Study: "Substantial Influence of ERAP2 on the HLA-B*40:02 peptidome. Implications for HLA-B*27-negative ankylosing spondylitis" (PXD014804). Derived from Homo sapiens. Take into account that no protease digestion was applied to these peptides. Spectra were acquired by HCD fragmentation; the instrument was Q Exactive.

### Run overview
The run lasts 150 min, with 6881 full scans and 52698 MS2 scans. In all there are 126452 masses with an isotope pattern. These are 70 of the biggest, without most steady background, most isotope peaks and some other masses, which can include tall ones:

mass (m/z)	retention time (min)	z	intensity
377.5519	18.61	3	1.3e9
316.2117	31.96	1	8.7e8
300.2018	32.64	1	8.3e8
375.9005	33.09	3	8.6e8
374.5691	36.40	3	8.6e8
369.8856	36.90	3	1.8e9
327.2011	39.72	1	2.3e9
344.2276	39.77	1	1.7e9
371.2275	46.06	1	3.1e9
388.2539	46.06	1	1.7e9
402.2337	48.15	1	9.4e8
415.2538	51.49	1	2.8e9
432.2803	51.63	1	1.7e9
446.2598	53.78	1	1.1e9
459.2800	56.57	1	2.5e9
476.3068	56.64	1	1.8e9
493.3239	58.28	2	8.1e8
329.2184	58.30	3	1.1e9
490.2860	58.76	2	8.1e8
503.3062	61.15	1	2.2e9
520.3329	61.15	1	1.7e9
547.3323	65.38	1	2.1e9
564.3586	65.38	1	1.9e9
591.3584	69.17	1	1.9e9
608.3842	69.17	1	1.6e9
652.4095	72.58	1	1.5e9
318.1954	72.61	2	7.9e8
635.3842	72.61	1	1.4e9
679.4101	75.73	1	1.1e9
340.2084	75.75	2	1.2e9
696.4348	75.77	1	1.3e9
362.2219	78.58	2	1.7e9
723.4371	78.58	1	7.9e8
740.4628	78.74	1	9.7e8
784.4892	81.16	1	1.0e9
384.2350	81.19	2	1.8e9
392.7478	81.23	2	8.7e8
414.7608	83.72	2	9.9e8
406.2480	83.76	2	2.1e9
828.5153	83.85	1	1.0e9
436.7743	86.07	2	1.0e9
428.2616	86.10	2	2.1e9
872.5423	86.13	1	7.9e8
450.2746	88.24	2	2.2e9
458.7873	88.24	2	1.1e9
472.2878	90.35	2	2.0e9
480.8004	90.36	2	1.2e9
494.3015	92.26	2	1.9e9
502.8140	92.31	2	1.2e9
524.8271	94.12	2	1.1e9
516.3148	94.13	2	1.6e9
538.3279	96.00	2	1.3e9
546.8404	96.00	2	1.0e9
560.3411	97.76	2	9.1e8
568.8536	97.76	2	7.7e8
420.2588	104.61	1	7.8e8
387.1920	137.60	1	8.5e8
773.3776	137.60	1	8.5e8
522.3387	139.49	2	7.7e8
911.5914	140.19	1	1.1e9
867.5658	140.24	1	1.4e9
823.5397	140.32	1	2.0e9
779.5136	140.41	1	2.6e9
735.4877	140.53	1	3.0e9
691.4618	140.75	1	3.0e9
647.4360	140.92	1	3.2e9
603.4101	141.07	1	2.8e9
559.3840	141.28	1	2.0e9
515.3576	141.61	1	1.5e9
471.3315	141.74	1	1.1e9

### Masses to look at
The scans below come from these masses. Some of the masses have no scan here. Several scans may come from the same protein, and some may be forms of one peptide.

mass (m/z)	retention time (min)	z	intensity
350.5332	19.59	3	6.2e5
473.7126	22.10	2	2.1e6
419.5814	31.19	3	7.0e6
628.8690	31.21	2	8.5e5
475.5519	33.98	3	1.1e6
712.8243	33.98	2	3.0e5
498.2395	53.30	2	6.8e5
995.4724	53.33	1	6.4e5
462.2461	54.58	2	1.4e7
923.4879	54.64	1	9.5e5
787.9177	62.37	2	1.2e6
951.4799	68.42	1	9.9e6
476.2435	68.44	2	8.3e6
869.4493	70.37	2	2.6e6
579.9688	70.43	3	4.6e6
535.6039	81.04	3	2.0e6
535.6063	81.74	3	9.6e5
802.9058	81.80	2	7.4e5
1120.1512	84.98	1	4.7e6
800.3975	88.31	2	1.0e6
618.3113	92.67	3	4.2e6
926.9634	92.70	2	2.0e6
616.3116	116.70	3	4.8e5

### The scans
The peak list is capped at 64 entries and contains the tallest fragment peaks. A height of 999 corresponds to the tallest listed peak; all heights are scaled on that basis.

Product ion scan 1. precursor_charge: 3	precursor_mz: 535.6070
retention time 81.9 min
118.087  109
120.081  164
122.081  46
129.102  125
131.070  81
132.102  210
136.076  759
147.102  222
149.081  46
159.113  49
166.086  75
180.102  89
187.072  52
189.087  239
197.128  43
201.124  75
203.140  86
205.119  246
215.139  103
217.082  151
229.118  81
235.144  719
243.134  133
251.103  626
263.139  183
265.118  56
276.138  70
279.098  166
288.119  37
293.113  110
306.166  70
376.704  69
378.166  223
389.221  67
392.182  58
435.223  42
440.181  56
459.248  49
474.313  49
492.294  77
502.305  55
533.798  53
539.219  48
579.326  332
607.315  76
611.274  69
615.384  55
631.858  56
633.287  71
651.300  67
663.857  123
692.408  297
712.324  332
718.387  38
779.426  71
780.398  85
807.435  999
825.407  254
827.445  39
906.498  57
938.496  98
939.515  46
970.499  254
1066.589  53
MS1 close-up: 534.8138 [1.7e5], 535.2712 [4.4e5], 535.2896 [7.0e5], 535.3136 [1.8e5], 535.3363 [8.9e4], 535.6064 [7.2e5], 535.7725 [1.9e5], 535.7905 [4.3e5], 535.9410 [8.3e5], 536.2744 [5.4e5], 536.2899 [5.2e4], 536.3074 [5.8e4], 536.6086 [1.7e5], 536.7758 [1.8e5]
Top hit: DYLM[Oxidation]KILTERGYS (prob. 99%)
Protein: Actin, cytoplasmic 2 (ACTG1, P63261) (or a close relative)
Labelled peaks:
| m/z | ion |
|---|---|
| 611.274 | y5 |
| 712.324 | y6 |
| 825.407 | y7 |
| 938.496 | y8 |
| 1066.589 | y9 |
| 533.798 | y9^2 |
| 607.315 | y10^2 |
| 663.857 | y11^2 |
| 279.098 | b2 |
| 392.182 | b3 |
| 539.219 | b4 |
| 780.398 | b6 |
| 631.858 | y11-CH4SO^2 |
| 251.103 | a2 |
| 389.221 | int. LM[Oxidation]K |
| 502.305 | int. LM[Oxidation]KI |
| 136.076 | imm Y |

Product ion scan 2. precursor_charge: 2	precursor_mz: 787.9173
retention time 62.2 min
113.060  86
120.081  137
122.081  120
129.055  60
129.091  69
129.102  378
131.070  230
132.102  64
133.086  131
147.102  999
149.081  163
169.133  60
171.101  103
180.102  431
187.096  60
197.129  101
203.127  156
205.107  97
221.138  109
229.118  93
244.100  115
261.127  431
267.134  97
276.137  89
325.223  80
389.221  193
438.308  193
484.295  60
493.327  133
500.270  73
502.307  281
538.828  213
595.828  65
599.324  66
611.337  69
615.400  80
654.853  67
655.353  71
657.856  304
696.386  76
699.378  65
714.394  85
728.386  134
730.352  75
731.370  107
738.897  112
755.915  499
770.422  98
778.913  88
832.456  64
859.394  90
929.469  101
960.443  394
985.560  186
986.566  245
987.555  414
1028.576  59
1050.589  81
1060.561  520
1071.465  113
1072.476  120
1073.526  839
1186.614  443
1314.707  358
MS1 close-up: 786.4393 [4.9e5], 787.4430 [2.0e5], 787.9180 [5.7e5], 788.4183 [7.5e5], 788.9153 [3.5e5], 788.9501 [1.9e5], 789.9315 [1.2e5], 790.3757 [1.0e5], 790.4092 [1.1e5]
Top hit: LM[Oxidation]KILTERGYSFT (prob. 99%)
Protein: Actin, cytoplasmic 2 (ACTG1, P63261) (or a close relative)
Labelled peaks:
| m/z | ion |
|---|---|
| 267.134 | y2 |
| 730.352 | y6 |
| 859.394 | y7 |
| 960.443 | y8 |
| 1073.526 | y9 |
| 1186.614 | y10 |
| 1314.707 | y11 |
| 657.856 | y11^2 |
| 731.370 | y12^2 |
| 261.127 | b2 |
| 389.221 | b3 |
| 502.307 | b4 |
| 611.337 | b10^2 |
| 654.853 | b11^2 |
| 728.386 | b12^2 |
| 699.378 | y12-CH4SO^2 |
| 197.129 | b2-CH4SO |
| 325.223 | b3-CH4SO |
| 438.308 | b4-CH4SO |
| 484.295 | b4-H2O |
| 755.915 | parent-CH4SO^2 |
| 778.913 | parent-H2O^2 |
| 120.081 | imm F |
| 655.353 | b11^2 iso1 |

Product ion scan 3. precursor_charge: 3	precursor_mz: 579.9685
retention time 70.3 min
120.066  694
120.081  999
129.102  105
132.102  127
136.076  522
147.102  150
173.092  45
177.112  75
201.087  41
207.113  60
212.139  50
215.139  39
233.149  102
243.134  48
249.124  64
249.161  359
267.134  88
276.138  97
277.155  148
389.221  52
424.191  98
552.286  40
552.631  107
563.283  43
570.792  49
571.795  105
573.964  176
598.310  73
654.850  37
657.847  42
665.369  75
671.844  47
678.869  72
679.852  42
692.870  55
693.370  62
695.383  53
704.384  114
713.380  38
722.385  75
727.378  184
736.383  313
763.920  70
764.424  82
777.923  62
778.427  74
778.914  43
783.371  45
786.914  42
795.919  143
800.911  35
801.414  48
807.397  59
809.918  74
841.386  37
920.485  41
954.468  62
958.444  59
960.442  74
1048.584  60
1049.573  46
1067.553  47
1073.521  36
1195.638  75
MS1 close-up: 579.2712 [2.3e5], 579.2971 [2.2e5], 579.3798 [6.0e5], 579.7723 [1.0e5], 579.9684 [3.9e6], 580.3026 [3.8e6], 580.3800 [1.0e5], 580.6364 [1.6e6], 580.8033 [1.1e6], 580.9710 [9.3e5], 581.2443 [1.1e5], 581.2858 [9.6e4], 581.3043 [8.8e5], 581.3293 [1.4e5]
Relative to scan 2, the neutral mass is about 163.06 Da heavier. The peaks in common include scan 2's y2, y8 and y9. Shifted by that mass, divided by the ion's charge: that scan's b2 to 424.191 (b3 here), b3 to 552.286 (b4 here), b4 to 665.369 (b5 here), b10^2 to 692.870 (b11^2 here), b11^2 to 736.383 (b12^2 here).
Top hit: YLM[Oxidation]KILTERGYSFT (prob. 99%)
Protein: Actin, cytoplasmic 2 (ACTG1, P63261) (or a close relative)
Labelled peaks:
| m/z | ion |
|---|---|
| 120.066 | y1 |
| 267.134 | y2 |
| 960.442 | y8 |
| 1073.521 | y9 |
| 277.155 | b2 |
| 424.191 | b3 |
| 552.286 | b4 |
| 665.369 | b5 |
| 692.870 | b11^2 |
| 736.383 | b12^2 |
| 809.918 | b13^2 |
| 249.124 | y2-H2O |
| 841.386 | y7-H2O |
| 778.914 | y13-H2O^2 |
| 727.378 | b12-H2O^2 |
| 800.911 | b13-H2O^2 |
| 801.414 | b13-NH3^2 |
| 249.161 | a2 |
| 573.964 | parent-H2O^3 |
| 215.139 | int. LT |
| 276.138 | int. M[Oxidation]K |
| 389.221 | int. LM[Oxidation]K |
| 120.081 | imm F |
| 136.076 | imm Y |
| 693.370 | b11^2 iso1 |

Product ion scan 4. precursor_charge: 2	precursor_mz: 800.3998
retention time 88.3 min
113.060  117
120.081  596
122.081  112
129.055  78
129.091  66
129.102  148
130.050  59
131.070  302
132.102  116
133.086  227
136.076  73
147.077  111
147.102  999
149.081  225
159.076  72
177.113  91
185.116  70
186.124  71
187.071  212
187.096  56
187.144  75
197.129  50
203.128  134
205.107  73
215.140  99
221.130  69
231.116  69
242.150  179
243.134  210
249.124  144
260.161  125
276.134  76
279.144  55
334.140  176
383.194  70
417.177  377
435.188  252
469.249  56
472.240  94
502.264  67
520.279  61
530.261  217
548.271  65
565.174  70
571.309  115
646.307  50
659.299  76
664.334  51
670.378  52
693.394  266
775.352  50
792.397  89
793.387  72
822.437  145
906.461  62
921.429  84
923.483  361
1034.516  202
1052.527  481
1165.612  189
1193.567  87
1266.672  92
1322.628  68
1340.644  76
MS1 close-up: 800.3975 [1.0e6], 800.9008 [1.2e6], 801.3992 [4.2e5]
Top hit: GEFTIETEGKTFQL (prob. 99%)
Protein: Glycine--tRNA ligase (GARS1, P41250)
Labelled peaks:
| m/z | ion |
|---|---|
| 132.102 | y1 |
| 260.161 | y2 |
| 693.394 | y6 |
| 822.437 | y7 |
| 923.483 | y8 |
| 1052.527 | y9 |
| 1165.612 | y10 |
| 187.071 | b2 |
| 334.140 | b3 |
| 435.188 | b4 |
| 548.271 | b5 |
| 1193.567 | b11 |
| 1340.644 | b12 |
| 242.150 | y2-H2O |
| 243.134 | y2-NH3 |
| 906.461 | y8-NH3 |
| 1034.516 | y9-H2O |
| 417.177 | b4-H2O |
| 530.261 | b5-H2O |
| 659.299 | b6-H2O |
| 1322.628 | b12-H2O |
| 159.076 | a2 |
| 520.279 | a5 |
| 186.124 | int. GK |
| 187.144 | int. TI-CO |
| 197.129 | int. TI-H2O |
| 215.140 | int. TI |
| 221.130 | int. FT-CO |
| 249.124 | int. FT |
| 276.134 | int. FQ |
| 120.081 | imm F |

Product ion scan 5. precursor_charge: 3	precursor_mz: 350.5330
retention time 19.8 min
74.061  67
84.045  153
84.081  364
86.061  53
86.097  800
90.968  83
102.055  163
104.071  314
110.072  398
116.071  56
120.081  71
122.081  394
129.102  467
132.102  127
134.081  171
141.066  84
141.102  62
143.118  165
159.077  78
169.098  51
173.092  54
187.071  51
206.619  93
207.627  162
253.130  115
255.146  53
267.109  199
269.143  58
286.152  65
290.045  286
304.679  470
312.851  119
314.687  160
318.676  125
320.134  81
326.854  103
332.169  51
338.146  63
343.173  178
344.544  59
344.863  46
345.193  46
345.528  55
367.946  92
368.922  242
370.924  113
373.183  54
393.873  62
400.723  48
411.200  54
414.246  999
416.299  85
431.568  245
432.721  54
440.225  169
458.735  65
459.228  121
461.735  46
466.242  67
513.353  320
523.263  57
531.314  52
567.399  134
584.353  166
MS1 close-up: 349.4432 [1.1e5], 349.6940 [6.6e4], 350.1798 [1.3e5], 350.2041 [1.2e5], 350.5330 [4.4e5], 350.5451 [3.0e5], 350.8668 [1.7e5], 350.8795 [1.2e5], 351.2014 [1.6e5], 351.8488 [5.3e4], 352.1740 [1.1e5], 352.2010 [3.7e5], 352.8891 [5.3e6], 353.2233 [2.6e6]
Top hit: HEAKGLPRAA (prob. 99%)
Protein: RAS protein activator like-3 (RASAL3, Q86YV0)
Labelled peaks:
| m/z | ion |
|---|---|
| 414.246 | y4 |
| 207.627 | y4^2 |
| 584.353 | y6 |
| 267.109 | b2 |
| 338.146 | b3 |
| 466.242 | b4 |
| 523.263 | b5 |
| 318.676 | b6^2 |
| 320.134 | b3-H2O |
| 253.130 | b5-H2O^2 |
| 84.045 | imm E-H2O |
| 84.081 | imm K-NH3 |
| 86.097 | imm L/I |
| 102.055 | imm E |
| 110.072 | imm H |

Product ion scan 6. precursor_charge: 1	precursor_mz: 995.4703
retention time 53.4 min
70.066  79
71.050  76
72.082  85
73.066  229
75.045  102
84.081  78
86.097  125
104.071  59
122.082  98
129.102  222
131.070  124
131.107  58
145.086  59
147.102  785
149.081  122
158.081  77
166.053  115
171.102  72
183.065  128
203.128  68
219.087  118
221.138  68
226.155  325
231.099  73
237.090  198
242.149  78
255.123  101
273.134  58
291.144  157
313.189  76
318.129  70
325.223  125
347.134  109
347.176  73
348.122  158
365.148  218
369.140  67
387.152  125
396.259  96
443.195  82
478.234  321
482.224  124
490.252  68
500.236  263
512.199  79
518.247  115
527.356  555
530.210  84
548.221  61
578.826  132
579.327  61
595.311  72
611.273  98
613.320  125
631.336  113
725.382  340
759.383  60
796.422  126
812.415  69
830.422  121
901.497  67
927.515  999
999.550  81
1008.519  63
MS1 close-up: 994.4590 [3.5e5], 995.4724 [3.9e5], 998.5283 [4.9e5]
Top hit: SETSILQAM[Oxidation] (prob. 99%)
Protein: La-related protein 1B (LARP1B, Q659C4)
Labelled peaks:
| m/z | ion |
|---|---|
| 166.053 | y1 |
| 237.090 | y2 |
| 365.148 | y3 |
| 478.234 | y4 |
| 318.129 | b3 |
| 518.247 | b5 |
| 631.336 | b6 |
| 759.383 | b7 |
| 830.422 | b8 |
| 387.152 | b4-H2O |
| 500.236 | b5-H2O |
| 613.320 | b6-H2O |
| 812.415 | b8-H2O |
| 490.252 | a5 |
| 313.189 | int. LQA |
| 86.097 | imm L/I |

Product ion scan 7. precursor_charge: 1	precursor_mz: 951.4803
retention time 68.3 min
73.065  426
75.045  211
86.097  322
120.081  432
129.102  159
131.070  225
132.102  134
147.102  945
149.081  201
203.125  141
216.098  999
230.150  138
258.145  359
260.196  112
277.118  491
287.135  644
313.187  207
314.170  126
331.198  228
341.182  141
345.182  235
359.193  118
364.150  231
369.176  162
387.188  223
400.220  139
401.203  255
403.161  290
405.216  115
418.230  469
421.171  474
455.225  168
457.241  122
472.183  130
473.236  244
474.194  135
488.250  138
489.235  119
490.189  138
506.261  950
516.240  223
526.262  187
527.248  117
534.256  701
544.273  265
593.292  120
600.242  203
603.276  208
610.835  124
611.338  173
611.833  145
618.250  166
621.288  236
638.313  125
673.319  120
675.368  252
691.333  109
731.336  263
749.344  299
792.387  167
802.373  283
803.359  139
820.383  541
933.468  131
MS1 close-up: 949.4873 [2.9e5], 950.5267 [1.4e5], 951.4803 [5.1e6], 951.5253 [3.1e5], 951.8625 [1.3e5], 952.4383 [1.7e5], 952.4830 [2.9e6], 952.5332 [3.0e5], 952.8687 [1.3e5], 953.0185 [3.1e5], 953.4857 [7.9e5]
Top hit: FESGISQAL (prob. 99%)
Protein: Small ribosomal subunit protein eS7 (RPS7, P62081)
Labelled peaks:
| m/z | ion |
|---|---|
| 132.102 | y1 |
| 331.198 | y3 |
| 418.230 | y4 |
| 675.368 | y7 |
| 277.118 | b2 |
| 364.150 | b3 |
| 421.171 | b4 |
| 534.256 | b5 |
| 621.288 | b6 |
| 749.344 | b7 |
| 820.383 | b8 |
| 313.187 | y3-H2O |
| 400.220 | y4-H2O |
| 401.203 | y4-NH3 |
| 403.161 | b4-H2O |
| 603.276 | b6-H2O |
| 731.336 | b7-H2O |
| 802.373 | b8-H2O |
| 803.359 | b8-NH3 |
| 506.261 | a5 |
| 593.292 | a6 |
| 792.387 | a8 |
| 933.468 | parent-H2O |
| 216.098 | int. SQ |
| 258.145 | int. SGI |
| 287.135 | int. SQA |
| 387.188 | int. ESGI |
| 86.097 | imm L/I |
| 120.081 | imm F |

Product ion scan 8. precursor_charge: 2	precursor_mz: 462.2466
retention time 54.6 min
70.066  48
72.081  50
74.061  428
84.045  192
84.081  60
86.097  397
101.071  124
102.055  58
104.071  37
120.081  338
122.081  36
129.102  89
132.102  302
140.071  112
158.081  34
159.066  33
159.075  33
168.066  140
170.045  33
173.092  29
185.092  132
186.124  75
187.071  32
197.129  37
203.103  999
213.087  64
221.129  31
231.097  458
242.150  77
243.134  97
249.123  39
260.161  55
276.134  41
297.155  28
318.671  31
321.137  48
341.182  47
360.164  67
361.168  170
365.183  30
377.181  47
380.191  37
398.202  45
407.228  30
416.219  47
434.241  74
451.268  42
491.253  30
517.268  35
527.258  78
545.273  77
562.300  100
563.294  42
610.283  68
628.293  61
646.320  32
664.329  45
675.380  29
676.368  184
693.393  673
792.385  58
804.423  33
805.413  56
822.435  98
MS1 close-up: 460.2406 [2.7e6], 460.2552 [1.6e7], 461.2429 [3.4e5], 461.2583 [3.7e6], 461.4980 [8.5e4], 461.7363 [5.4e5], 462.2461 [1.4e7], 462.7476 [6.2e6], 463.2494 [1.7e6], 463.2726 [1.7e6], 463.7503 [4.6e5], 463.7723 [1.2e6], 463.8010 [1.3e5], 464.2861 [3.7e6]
Against scan 4, the neutral mass is about 676.31 Da lighter. Recurring here: that scan's y1, y2, y6 and y7. Moved by the same mass: that scan's b11 to 517.268 (b5 here), b12 to 664.329 (b6 here).
Top hit: TEGKTFQL (prob. 99%)
Protein: Glycine--tRNA ligase (GARS1, P41250)
Labelled peaks:
| m/z | ion |
|---|---|
| 132.102 | y1 |
| 260.161 | y2 |
| 407.228 | y3 |
| 693.393 | y6 |
| 822.435 | y7 |
| 231.097 | b2 |
| 517.268 | b5 |
| 664.329 | b6 |
| 792.385 | b7 |
| 242.150 | y2-H2O |
| 243.134 | y2-NH3 |
| 491.253 | y4-NH3 |
| 675.380 | y6-H2O |
| 676.368 | y6-NH3 |
| 804.423 | y7-H2O |
| 805.413 | y7-NH3 |
| 213.087 | b2-H2O |
| 398.202 | b4-H2O |
| 646.320 | b6-H2O |
| 74.061 | a1 |
| 203.103 | a2 |
| 159.075 | int. EG-CO |
| 186.124 | int. GK |
| 187.071 | int. EG |
| 221.129 | int. TF-CO |
| 249.123 | int. TF |
| 276.134 | int. FQ |
| 377.181 | int. TFQ |
| 434.241 | int. GKTF |
| 84.045 | imm E-H2O |
| 84.081 | imm K-NH3 |
| 86.097 | imm L/I |
| 101.071 | imm Q |
| 102.055 | imm E |
| 120.081 | imm F |

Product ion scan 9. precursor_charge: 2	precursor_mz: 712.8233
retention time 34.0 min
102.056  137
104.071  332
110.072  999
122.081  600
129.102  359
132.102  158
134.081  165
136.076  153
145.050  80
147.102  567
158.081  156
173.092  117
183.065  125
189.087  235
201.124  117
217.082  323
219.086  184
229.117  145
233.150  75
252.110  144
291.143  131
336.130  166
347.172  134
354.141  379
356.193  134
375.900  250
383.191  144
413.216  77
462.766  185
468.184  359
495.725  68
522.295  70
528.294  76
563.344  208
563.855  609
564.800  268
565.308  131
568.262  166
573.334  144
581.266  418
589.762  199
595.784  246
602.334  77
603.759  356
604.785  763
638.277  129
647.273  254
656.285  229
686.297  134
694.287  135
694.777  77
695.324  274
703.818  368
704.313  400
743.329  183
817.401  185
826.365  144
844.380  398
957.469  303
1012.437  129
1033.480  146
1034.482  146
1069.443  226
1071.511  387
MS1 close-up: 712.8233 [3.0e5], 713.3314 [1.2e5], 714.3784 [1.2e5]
Top hit: SEHNLTSNEGHSL (prob. 99%)
Protein: RAS protein activator like-3 (RASAL3, Q86YV0)
Labelled peaks:
| m/z | ion |
|---|---|
| 132.102 | y1 |
| 356.193 | y3 |
| 413.216 | y4 |
| 743.329 | y7 |
| 844.380 | y8 |
| 957.469 | y9 |
| 1071.511 | y10 |
| 604.785 | y11^2 |
| 217.082 | b2 |
| 354.141 | b3 |
| 468.184 | b4 |
| 581.266 | b5 |
| 1012.437 | b9 |
| 1069.443 | b10 |
| 603.759 | b11^2 |
| 647.273 | b12^2 |
| 201.124 | y2-H2O |
| 638.277 | y6-H2O |
| 826.365 | y8-H2O |
| 595.784 | y11-H2O^2 |
| 336.130 | b3-H2O |
| 189.087 | a2 |
| 703.818 | parent-H2O^2 |
| 704.313 | parent-NH3^2 |
| 252.110 | int. HN |
| 102.056 | imm E |
| 110.072 | imm H |

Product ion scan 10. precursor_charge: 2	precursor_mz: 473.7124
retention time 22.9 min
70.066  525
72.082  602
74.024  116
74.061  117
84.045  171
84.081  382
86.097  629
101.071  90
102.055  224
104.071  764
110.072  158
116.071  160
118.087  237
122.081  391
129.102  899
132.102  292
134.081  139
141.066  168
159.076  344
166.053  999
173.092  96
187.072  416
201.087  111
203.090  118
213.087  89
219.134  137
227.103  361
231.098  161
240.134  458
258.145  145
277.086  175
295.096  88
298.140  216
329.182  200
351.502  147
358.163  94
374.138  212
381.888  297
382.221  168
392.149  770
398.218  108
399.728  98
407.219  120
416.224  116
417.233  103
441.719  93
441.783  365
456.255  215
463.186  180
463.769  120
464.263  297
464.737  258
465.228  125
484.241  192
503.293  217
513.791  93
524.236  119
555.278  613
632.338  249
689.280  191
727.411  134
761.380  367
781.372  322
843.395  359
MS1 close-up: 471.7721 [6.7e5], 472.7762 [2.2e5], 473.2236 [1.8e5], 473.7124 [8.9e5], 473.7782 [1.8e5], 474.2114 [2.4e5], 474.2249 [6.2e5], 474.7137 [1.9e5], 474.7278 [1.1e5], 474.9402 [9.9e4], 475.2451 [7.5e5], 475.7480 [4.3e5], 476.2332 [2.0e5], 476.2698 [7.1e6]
Top hit: KEPEAPEM[Oxidation] (prob. 99%)
Protein: Septin-9 (SEPTIN9, Q9UHD8)
Labelled peaks:
| m/z | ion |
|---|---|
| 166.053 | y1 |
| 295.096 | y2 |
| 392.149 | y3 |
| 463.186 | y4 |
| 689.280 | y6 |
| 258.145 | b2 |
| 484.241 | b4 |
| 555.278 | b5 |
| 781.372 | b7 |
| 231.098 | y2-CH4SO |
| 277.086 | y2-H2O |
| 374.138 | y3-H2O |
| 240.134 | b2-H2O |
| 298.140 | int. PEA |
| 524.236 | int. PEAPE |
| 70.066 | imm P |
| 84.045 | imm E-H2O |
| 84.081 | imm K-NH3 |
| 102.055 | imm E |

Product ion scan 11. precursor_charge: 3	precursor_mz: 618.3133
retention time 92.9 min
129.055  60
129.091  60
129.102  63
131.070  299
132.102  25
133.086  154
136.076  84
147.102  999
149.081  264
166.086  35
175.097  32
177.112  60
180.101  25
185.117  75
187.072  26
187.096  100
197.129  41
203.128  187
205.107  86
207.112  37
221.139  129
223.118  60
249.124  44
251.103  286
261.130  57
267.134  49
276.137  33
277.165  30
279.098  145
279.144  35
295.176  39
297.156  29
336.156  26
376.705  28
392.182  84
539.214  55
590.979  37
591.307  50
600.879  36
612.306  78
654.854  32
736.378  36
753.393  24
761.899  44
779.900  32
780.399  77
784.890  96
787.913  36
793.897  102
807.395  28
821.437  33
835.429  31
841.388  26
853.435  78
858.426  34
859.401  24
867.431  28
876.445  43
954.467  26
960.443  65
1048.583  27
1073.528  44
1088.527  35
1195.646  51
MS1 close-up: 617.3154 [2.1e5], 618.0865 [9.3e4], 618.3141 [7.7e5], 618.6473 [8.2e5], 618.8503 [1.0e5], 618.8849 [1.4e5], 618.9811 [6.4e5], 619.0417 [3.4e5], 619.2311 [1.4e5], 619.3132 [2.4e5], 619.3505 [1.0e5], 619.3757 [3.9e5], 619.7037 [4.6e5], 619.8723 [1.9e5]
Against scan 3, the neutral mass is about 115.03 Da heavier. Shared peaks include that scan's y2, y8 and y9. Moved by the same mass, divided by the ion's charge: scan 3's b2 to 392.182 (b3 here), b3 to 539.214 (b4 here), b5 to 780.399 (b6 here), b12^2 to 793.897 (b13^2 here), b13^2 to 867.431 (b14^2 here).
Top hit: DYLM[Oxidation]KILTERGYSFT (prob. 99%)
Protein: Actin, cytoplasmic 2 (ACTG1, P63261) (or a close relative)
Labelled peaks:
| m/z | ion |
|---|---|
| 267.134 | y2 |
| 859.401 | y7 |
| 960.443 | y8 |
| 1073.528 | y9 |
| 787.913 | y13^2 |
| 279.098 | b2 |
| 392.182 | b3 |
| 539.214 | b4 |
| 780.399 | b6 |
| 793.897 | b13^2 |
| 867.431 | b14^2 |
| 249.124 | y2-H2O |
| 336.156 | y3-H2O |
| 841.388 | y7-H2O |
| 876.445 | b7-NH3 |
| 784.890 | b13-H2O^2 |
| 858.426 | b14-H2O^2 |
| 251.103 | a2 |
| 612.306 | parent-H2O^3 |
| 136.076 | imm Y |

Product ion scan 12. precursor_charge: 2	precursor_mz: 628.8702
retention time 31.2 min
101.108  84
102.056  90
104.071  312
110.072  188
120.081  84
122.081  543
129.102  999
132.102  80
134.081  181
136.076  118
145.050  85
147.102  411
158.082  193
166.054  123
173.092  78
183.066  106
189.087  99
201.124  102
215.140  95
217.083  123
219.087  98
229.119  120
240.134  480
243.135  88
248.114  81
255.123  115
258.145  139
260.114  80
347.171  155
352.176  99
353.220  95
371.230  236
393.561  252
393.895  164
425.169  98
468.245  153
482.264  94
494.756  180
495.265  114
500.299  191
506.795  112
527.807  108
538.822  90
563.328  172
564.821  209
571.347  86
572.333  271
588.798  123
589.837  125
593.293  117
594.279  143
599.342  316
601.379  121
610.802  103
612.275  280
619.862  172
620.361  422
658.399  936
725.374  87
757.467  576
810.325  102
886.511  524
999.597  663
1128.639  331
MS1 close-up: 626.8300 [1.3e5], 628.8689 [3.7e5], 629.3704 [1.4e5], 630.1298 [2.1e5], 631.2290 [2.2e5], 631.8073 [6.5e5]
Top hit: KEIEVGGGRKAI (prob. 99%)
Protein: Small ribosomal subunit protein eS7 (RPS7, P62081)
Labelled peaks:
| m/z | ion |
|---|---|
| 132.102 | y1 |
| 601.379 | y6 |
| 658.399 | y7 |
| 757.467 | y8 |
| 886.511 | y9 |
| 999.597 | y10 |
| 500.299 | y10^2 |
| 1128.639 | y11 |
| 564.821 | y11^2 |
| 258.145 | b2 |
| 371.230 | b3 |
| 599.342 | b5 |
| 527.807 | b10^2 |
| 563.328 | b11^2 |
| 240.134 | b2-H2O |
| 353.220 | b3-H2O |
| 482.264 | b4-H2O |
| 101.108 | a1 |
| 571.347 | a5 |
| 619.862 | parent-H2O^2 |
| 620.361 | parent-NH3^2 |
| 201.124 | int. EV-CO |
| 215.140 | int. EI-CO |
| 229.119 | int. EV |
| 243.135 | int. EI |
| 102.056 | imm E |

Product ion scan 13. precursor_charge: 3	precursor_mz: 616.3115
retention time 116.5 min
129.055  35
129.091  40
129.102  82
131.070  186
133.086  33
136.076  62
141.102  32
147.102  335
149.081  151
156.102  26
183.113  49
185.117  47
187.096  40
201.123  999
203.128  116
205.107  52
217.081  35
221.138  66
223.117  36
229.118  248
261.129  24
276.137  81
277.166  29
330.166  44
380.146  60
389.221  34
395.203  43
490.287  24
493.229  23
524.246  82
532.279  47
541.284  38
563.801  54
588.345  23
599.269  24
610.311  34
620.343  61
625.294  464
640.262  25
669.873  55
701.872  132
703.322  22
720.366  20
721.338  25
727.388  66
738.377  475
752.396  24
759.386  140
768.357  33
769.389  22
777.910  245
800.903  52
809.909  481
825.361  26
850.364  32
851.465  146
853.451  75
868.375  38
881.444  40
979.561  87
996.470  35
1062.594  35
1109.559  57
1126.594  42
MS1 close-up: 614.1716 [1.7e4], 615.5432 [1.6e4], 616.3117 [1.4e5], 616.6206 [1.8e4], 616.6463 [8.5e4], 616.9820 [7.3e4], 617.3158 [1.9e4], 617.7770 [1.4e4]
Top hit: DLTDYLM[Oxidation]KILTERGY (prob. 99%)
Protein: Actin, cytoplasmic 2 (ACTG1, P63261) (or a close relative)
Labelled peaks:
| m/z | ion |
|---|---|
| 395.203 | y3 |
| 524.246 | y4 |
| 625.294 | y5 |
| 738.377 | y6 |
| 851.465 | y7 |
| 979.561 | y8 |
| 490.287 | y8^2 |
| 1126.594 | y9 |
| 563.801 | y9^2 |
| 620.343 | y10^2 |
| 701.872 | y11^2 |
| 759.386 | y12^2 |
| 809.909 | y13^2 |
| 229.118 | b2 |
| 330.166 | b3 |
| 721.338 | b6 |
| 868.375 | b7 |
| 996.470 | b8 |
| 1109.559 | b9 |
| 720.366 | y6-H2O |
| 1062.594 | y9-CH4SO |
| 588.345 | y10-CH4SO^2 |
| 669.873 | y11-CH4SO^2 |
| 727.388 | y12-CH4SO^2 |
| 777.910 | y13-CH4SO^2 |
| 800.903 | y13-H2O^2 |
| 703.322 | b6-H2O |
| 850.364 | b7-H2O |
| 201.123 | a2 |
| 610.311 | parent-H2O^3 |
| 217.081 | int. TD |
| 261.129 | int. LM[Oxidation] |
| 276.137 | int. M[Oxidation]K |
| 380.146 | int. TDY |
| 389.221 | int. LM[Oxidation]K |
| 493.229 | int. LTDY |
| 136.076 | imm Y |

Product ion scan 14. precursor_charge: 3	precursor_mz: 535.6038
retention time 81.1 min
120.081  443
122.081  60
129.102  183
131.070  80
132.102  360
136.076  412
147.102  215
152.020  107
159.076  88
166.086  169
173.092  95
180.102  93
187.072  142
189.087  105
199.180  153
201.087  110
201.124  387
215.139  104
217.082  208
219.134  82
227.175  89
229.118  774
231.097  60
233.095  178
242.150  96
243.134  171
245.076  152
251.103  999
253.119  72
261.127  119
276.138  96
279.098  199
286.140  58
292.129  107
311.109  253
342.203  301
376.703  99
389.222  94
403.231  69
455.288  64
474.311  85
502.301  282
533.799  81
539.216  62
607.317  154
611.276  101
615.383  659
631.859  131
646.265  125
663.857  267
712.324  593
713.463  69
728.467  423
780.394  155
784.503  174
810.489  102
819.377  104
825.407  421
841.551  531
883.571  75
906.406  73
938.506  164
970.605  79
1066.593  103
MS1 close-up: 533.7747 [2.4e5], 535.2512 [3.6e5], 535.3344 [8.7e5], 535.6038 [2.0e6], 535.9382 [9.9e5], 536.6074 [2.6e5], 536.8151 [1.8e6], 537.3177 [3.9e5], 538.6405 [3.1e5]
Same precursor as scan 1. The peaks in common include scan 1's b6, y5, y6, y7, y9, y9^2, y10^2 and y11^2.
Top hit: DYLM[Oxidation]KILTERGYS (prob. 99%)
Protein: Actin, cytoplasmic 2 (ACTG1, P63261) (or a close relative)
Labelled peaks:
| m/z | ion |
|---|---|
| 611.276 | y5 |
| 712.324 | y6 |
| 825.407 | y7 |
| 1066.593 | y9 |
| 533.799 | y9^2 |
| 607.317 | y10^2 |
| 663.857 | y11^2 |
| 279.098 | b2 |
| 539.216 | b4 |
| 780.394 | b6 |
| 631.859 | y11-CH4SO^2 |
| 251.103 | a2 |
| 389.222 | int. LM[Oxidation]K |
| 136.076 | imm Y |
Probably co-isolated: VELIIVREV, charge 2, m/z 535.34; its peaks: b2 229.118, b3 342.203, y3 403.231, b4 455.288, y4 502.301, y5 615.383, y6 728.467, y7 841.551

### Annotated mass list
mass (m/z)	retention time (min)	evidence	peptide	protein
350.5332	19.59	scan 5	HEAKGLPRAA	RASAL3
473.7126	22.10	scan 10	KEPEAPEM[Oxidation]	SEPTIN9
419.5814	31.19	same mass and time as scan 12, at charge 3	KEIEVGGGRKAI	RPS7
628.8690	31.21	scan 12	KEIEVGGGRKAI	RPS7
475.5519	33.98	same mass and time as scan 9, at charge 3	SEHNLTSNEGHSL	RASAL3
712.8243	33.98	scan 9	SEHNLTSNEGHSL	RASAL3
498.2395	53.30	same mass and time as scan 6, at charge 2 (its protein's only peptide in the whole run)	SETSILQAM[Oxidation]	LARP1B (rests on one peptide)
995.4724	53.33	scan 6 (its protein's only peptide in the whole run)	SETSILQAM[Oxidation]	LARP1B (rests on one peptide)
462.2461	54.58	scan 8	TEGKTFQL	GARS1
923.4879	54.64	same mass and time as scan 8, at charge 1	TEGKTFQL	GARS1
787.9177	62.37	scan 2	LM[Oxidation]KILTERGYSFT	ACTG1 (or a close relative)
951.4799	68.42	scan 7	FESGISQAL	RPS7
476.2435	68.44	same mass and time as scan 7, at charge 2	FESGISQAL	RPS7
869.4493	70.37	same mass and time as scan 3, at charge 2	YLM[Oxidation]KILTERGYSFT	ACTG1 (or a close relative)
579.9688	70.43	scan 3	YLM[Oxidation]KILTERGYSFT	ACTG1 (or a close relative)
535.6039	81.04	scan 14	DYLM[Oxidation]KILTERGYS	ACTG1 (or a close relative)
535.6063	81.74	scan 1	DYLM[Oxidation]KILTERGYS	ACTG1 (or a close relative)
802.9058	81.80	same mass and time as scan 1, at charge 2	DYLM[Oxidation]KILTERGYS	ACTG1 (or a close relative)
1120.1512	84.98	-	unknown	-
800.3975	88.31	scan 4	GEFTIETEGKTFQL	GARS1
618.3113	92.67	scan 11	DYLM[Oxidation]KILTERGYSFT	ACTG1 (or a close relative)
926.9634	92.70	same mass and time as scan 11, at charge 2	DYLM[Oxidation]KILTERGYSFT	ACTG1 (or a close relative)
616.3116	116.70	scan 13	DLTDYLM[Oxidation]KILTERGY	ACTG1 (or a close relative)

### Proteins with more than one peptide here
- Scans 1, 2, 3, 11, 13 and 14: 5 peptides of Actin, cytoplasmic 2 (ACTG1, P63261). These scans cover residues 184-201 of its 375 residues. Each could also come from a close relative.
- Scans 4 and 8: 2 peptides of Glycine--tRNA ligase (GARS1, P41250). These scans cover residues 538-551 of its 739 residues.
- Scans 5 and 9: 2 peptides of RAS protein activator like-3 (RASAL3, Q86YV0). These scans cover residues 311-320 and 949-961 of its 1011 residues.
- Scans 7 and 12: 2 peptides of Small ribosomal subunit protein eS7 (RPS7, P62081). These scans cover residues 19-27 and 49-60 of its 194 residues.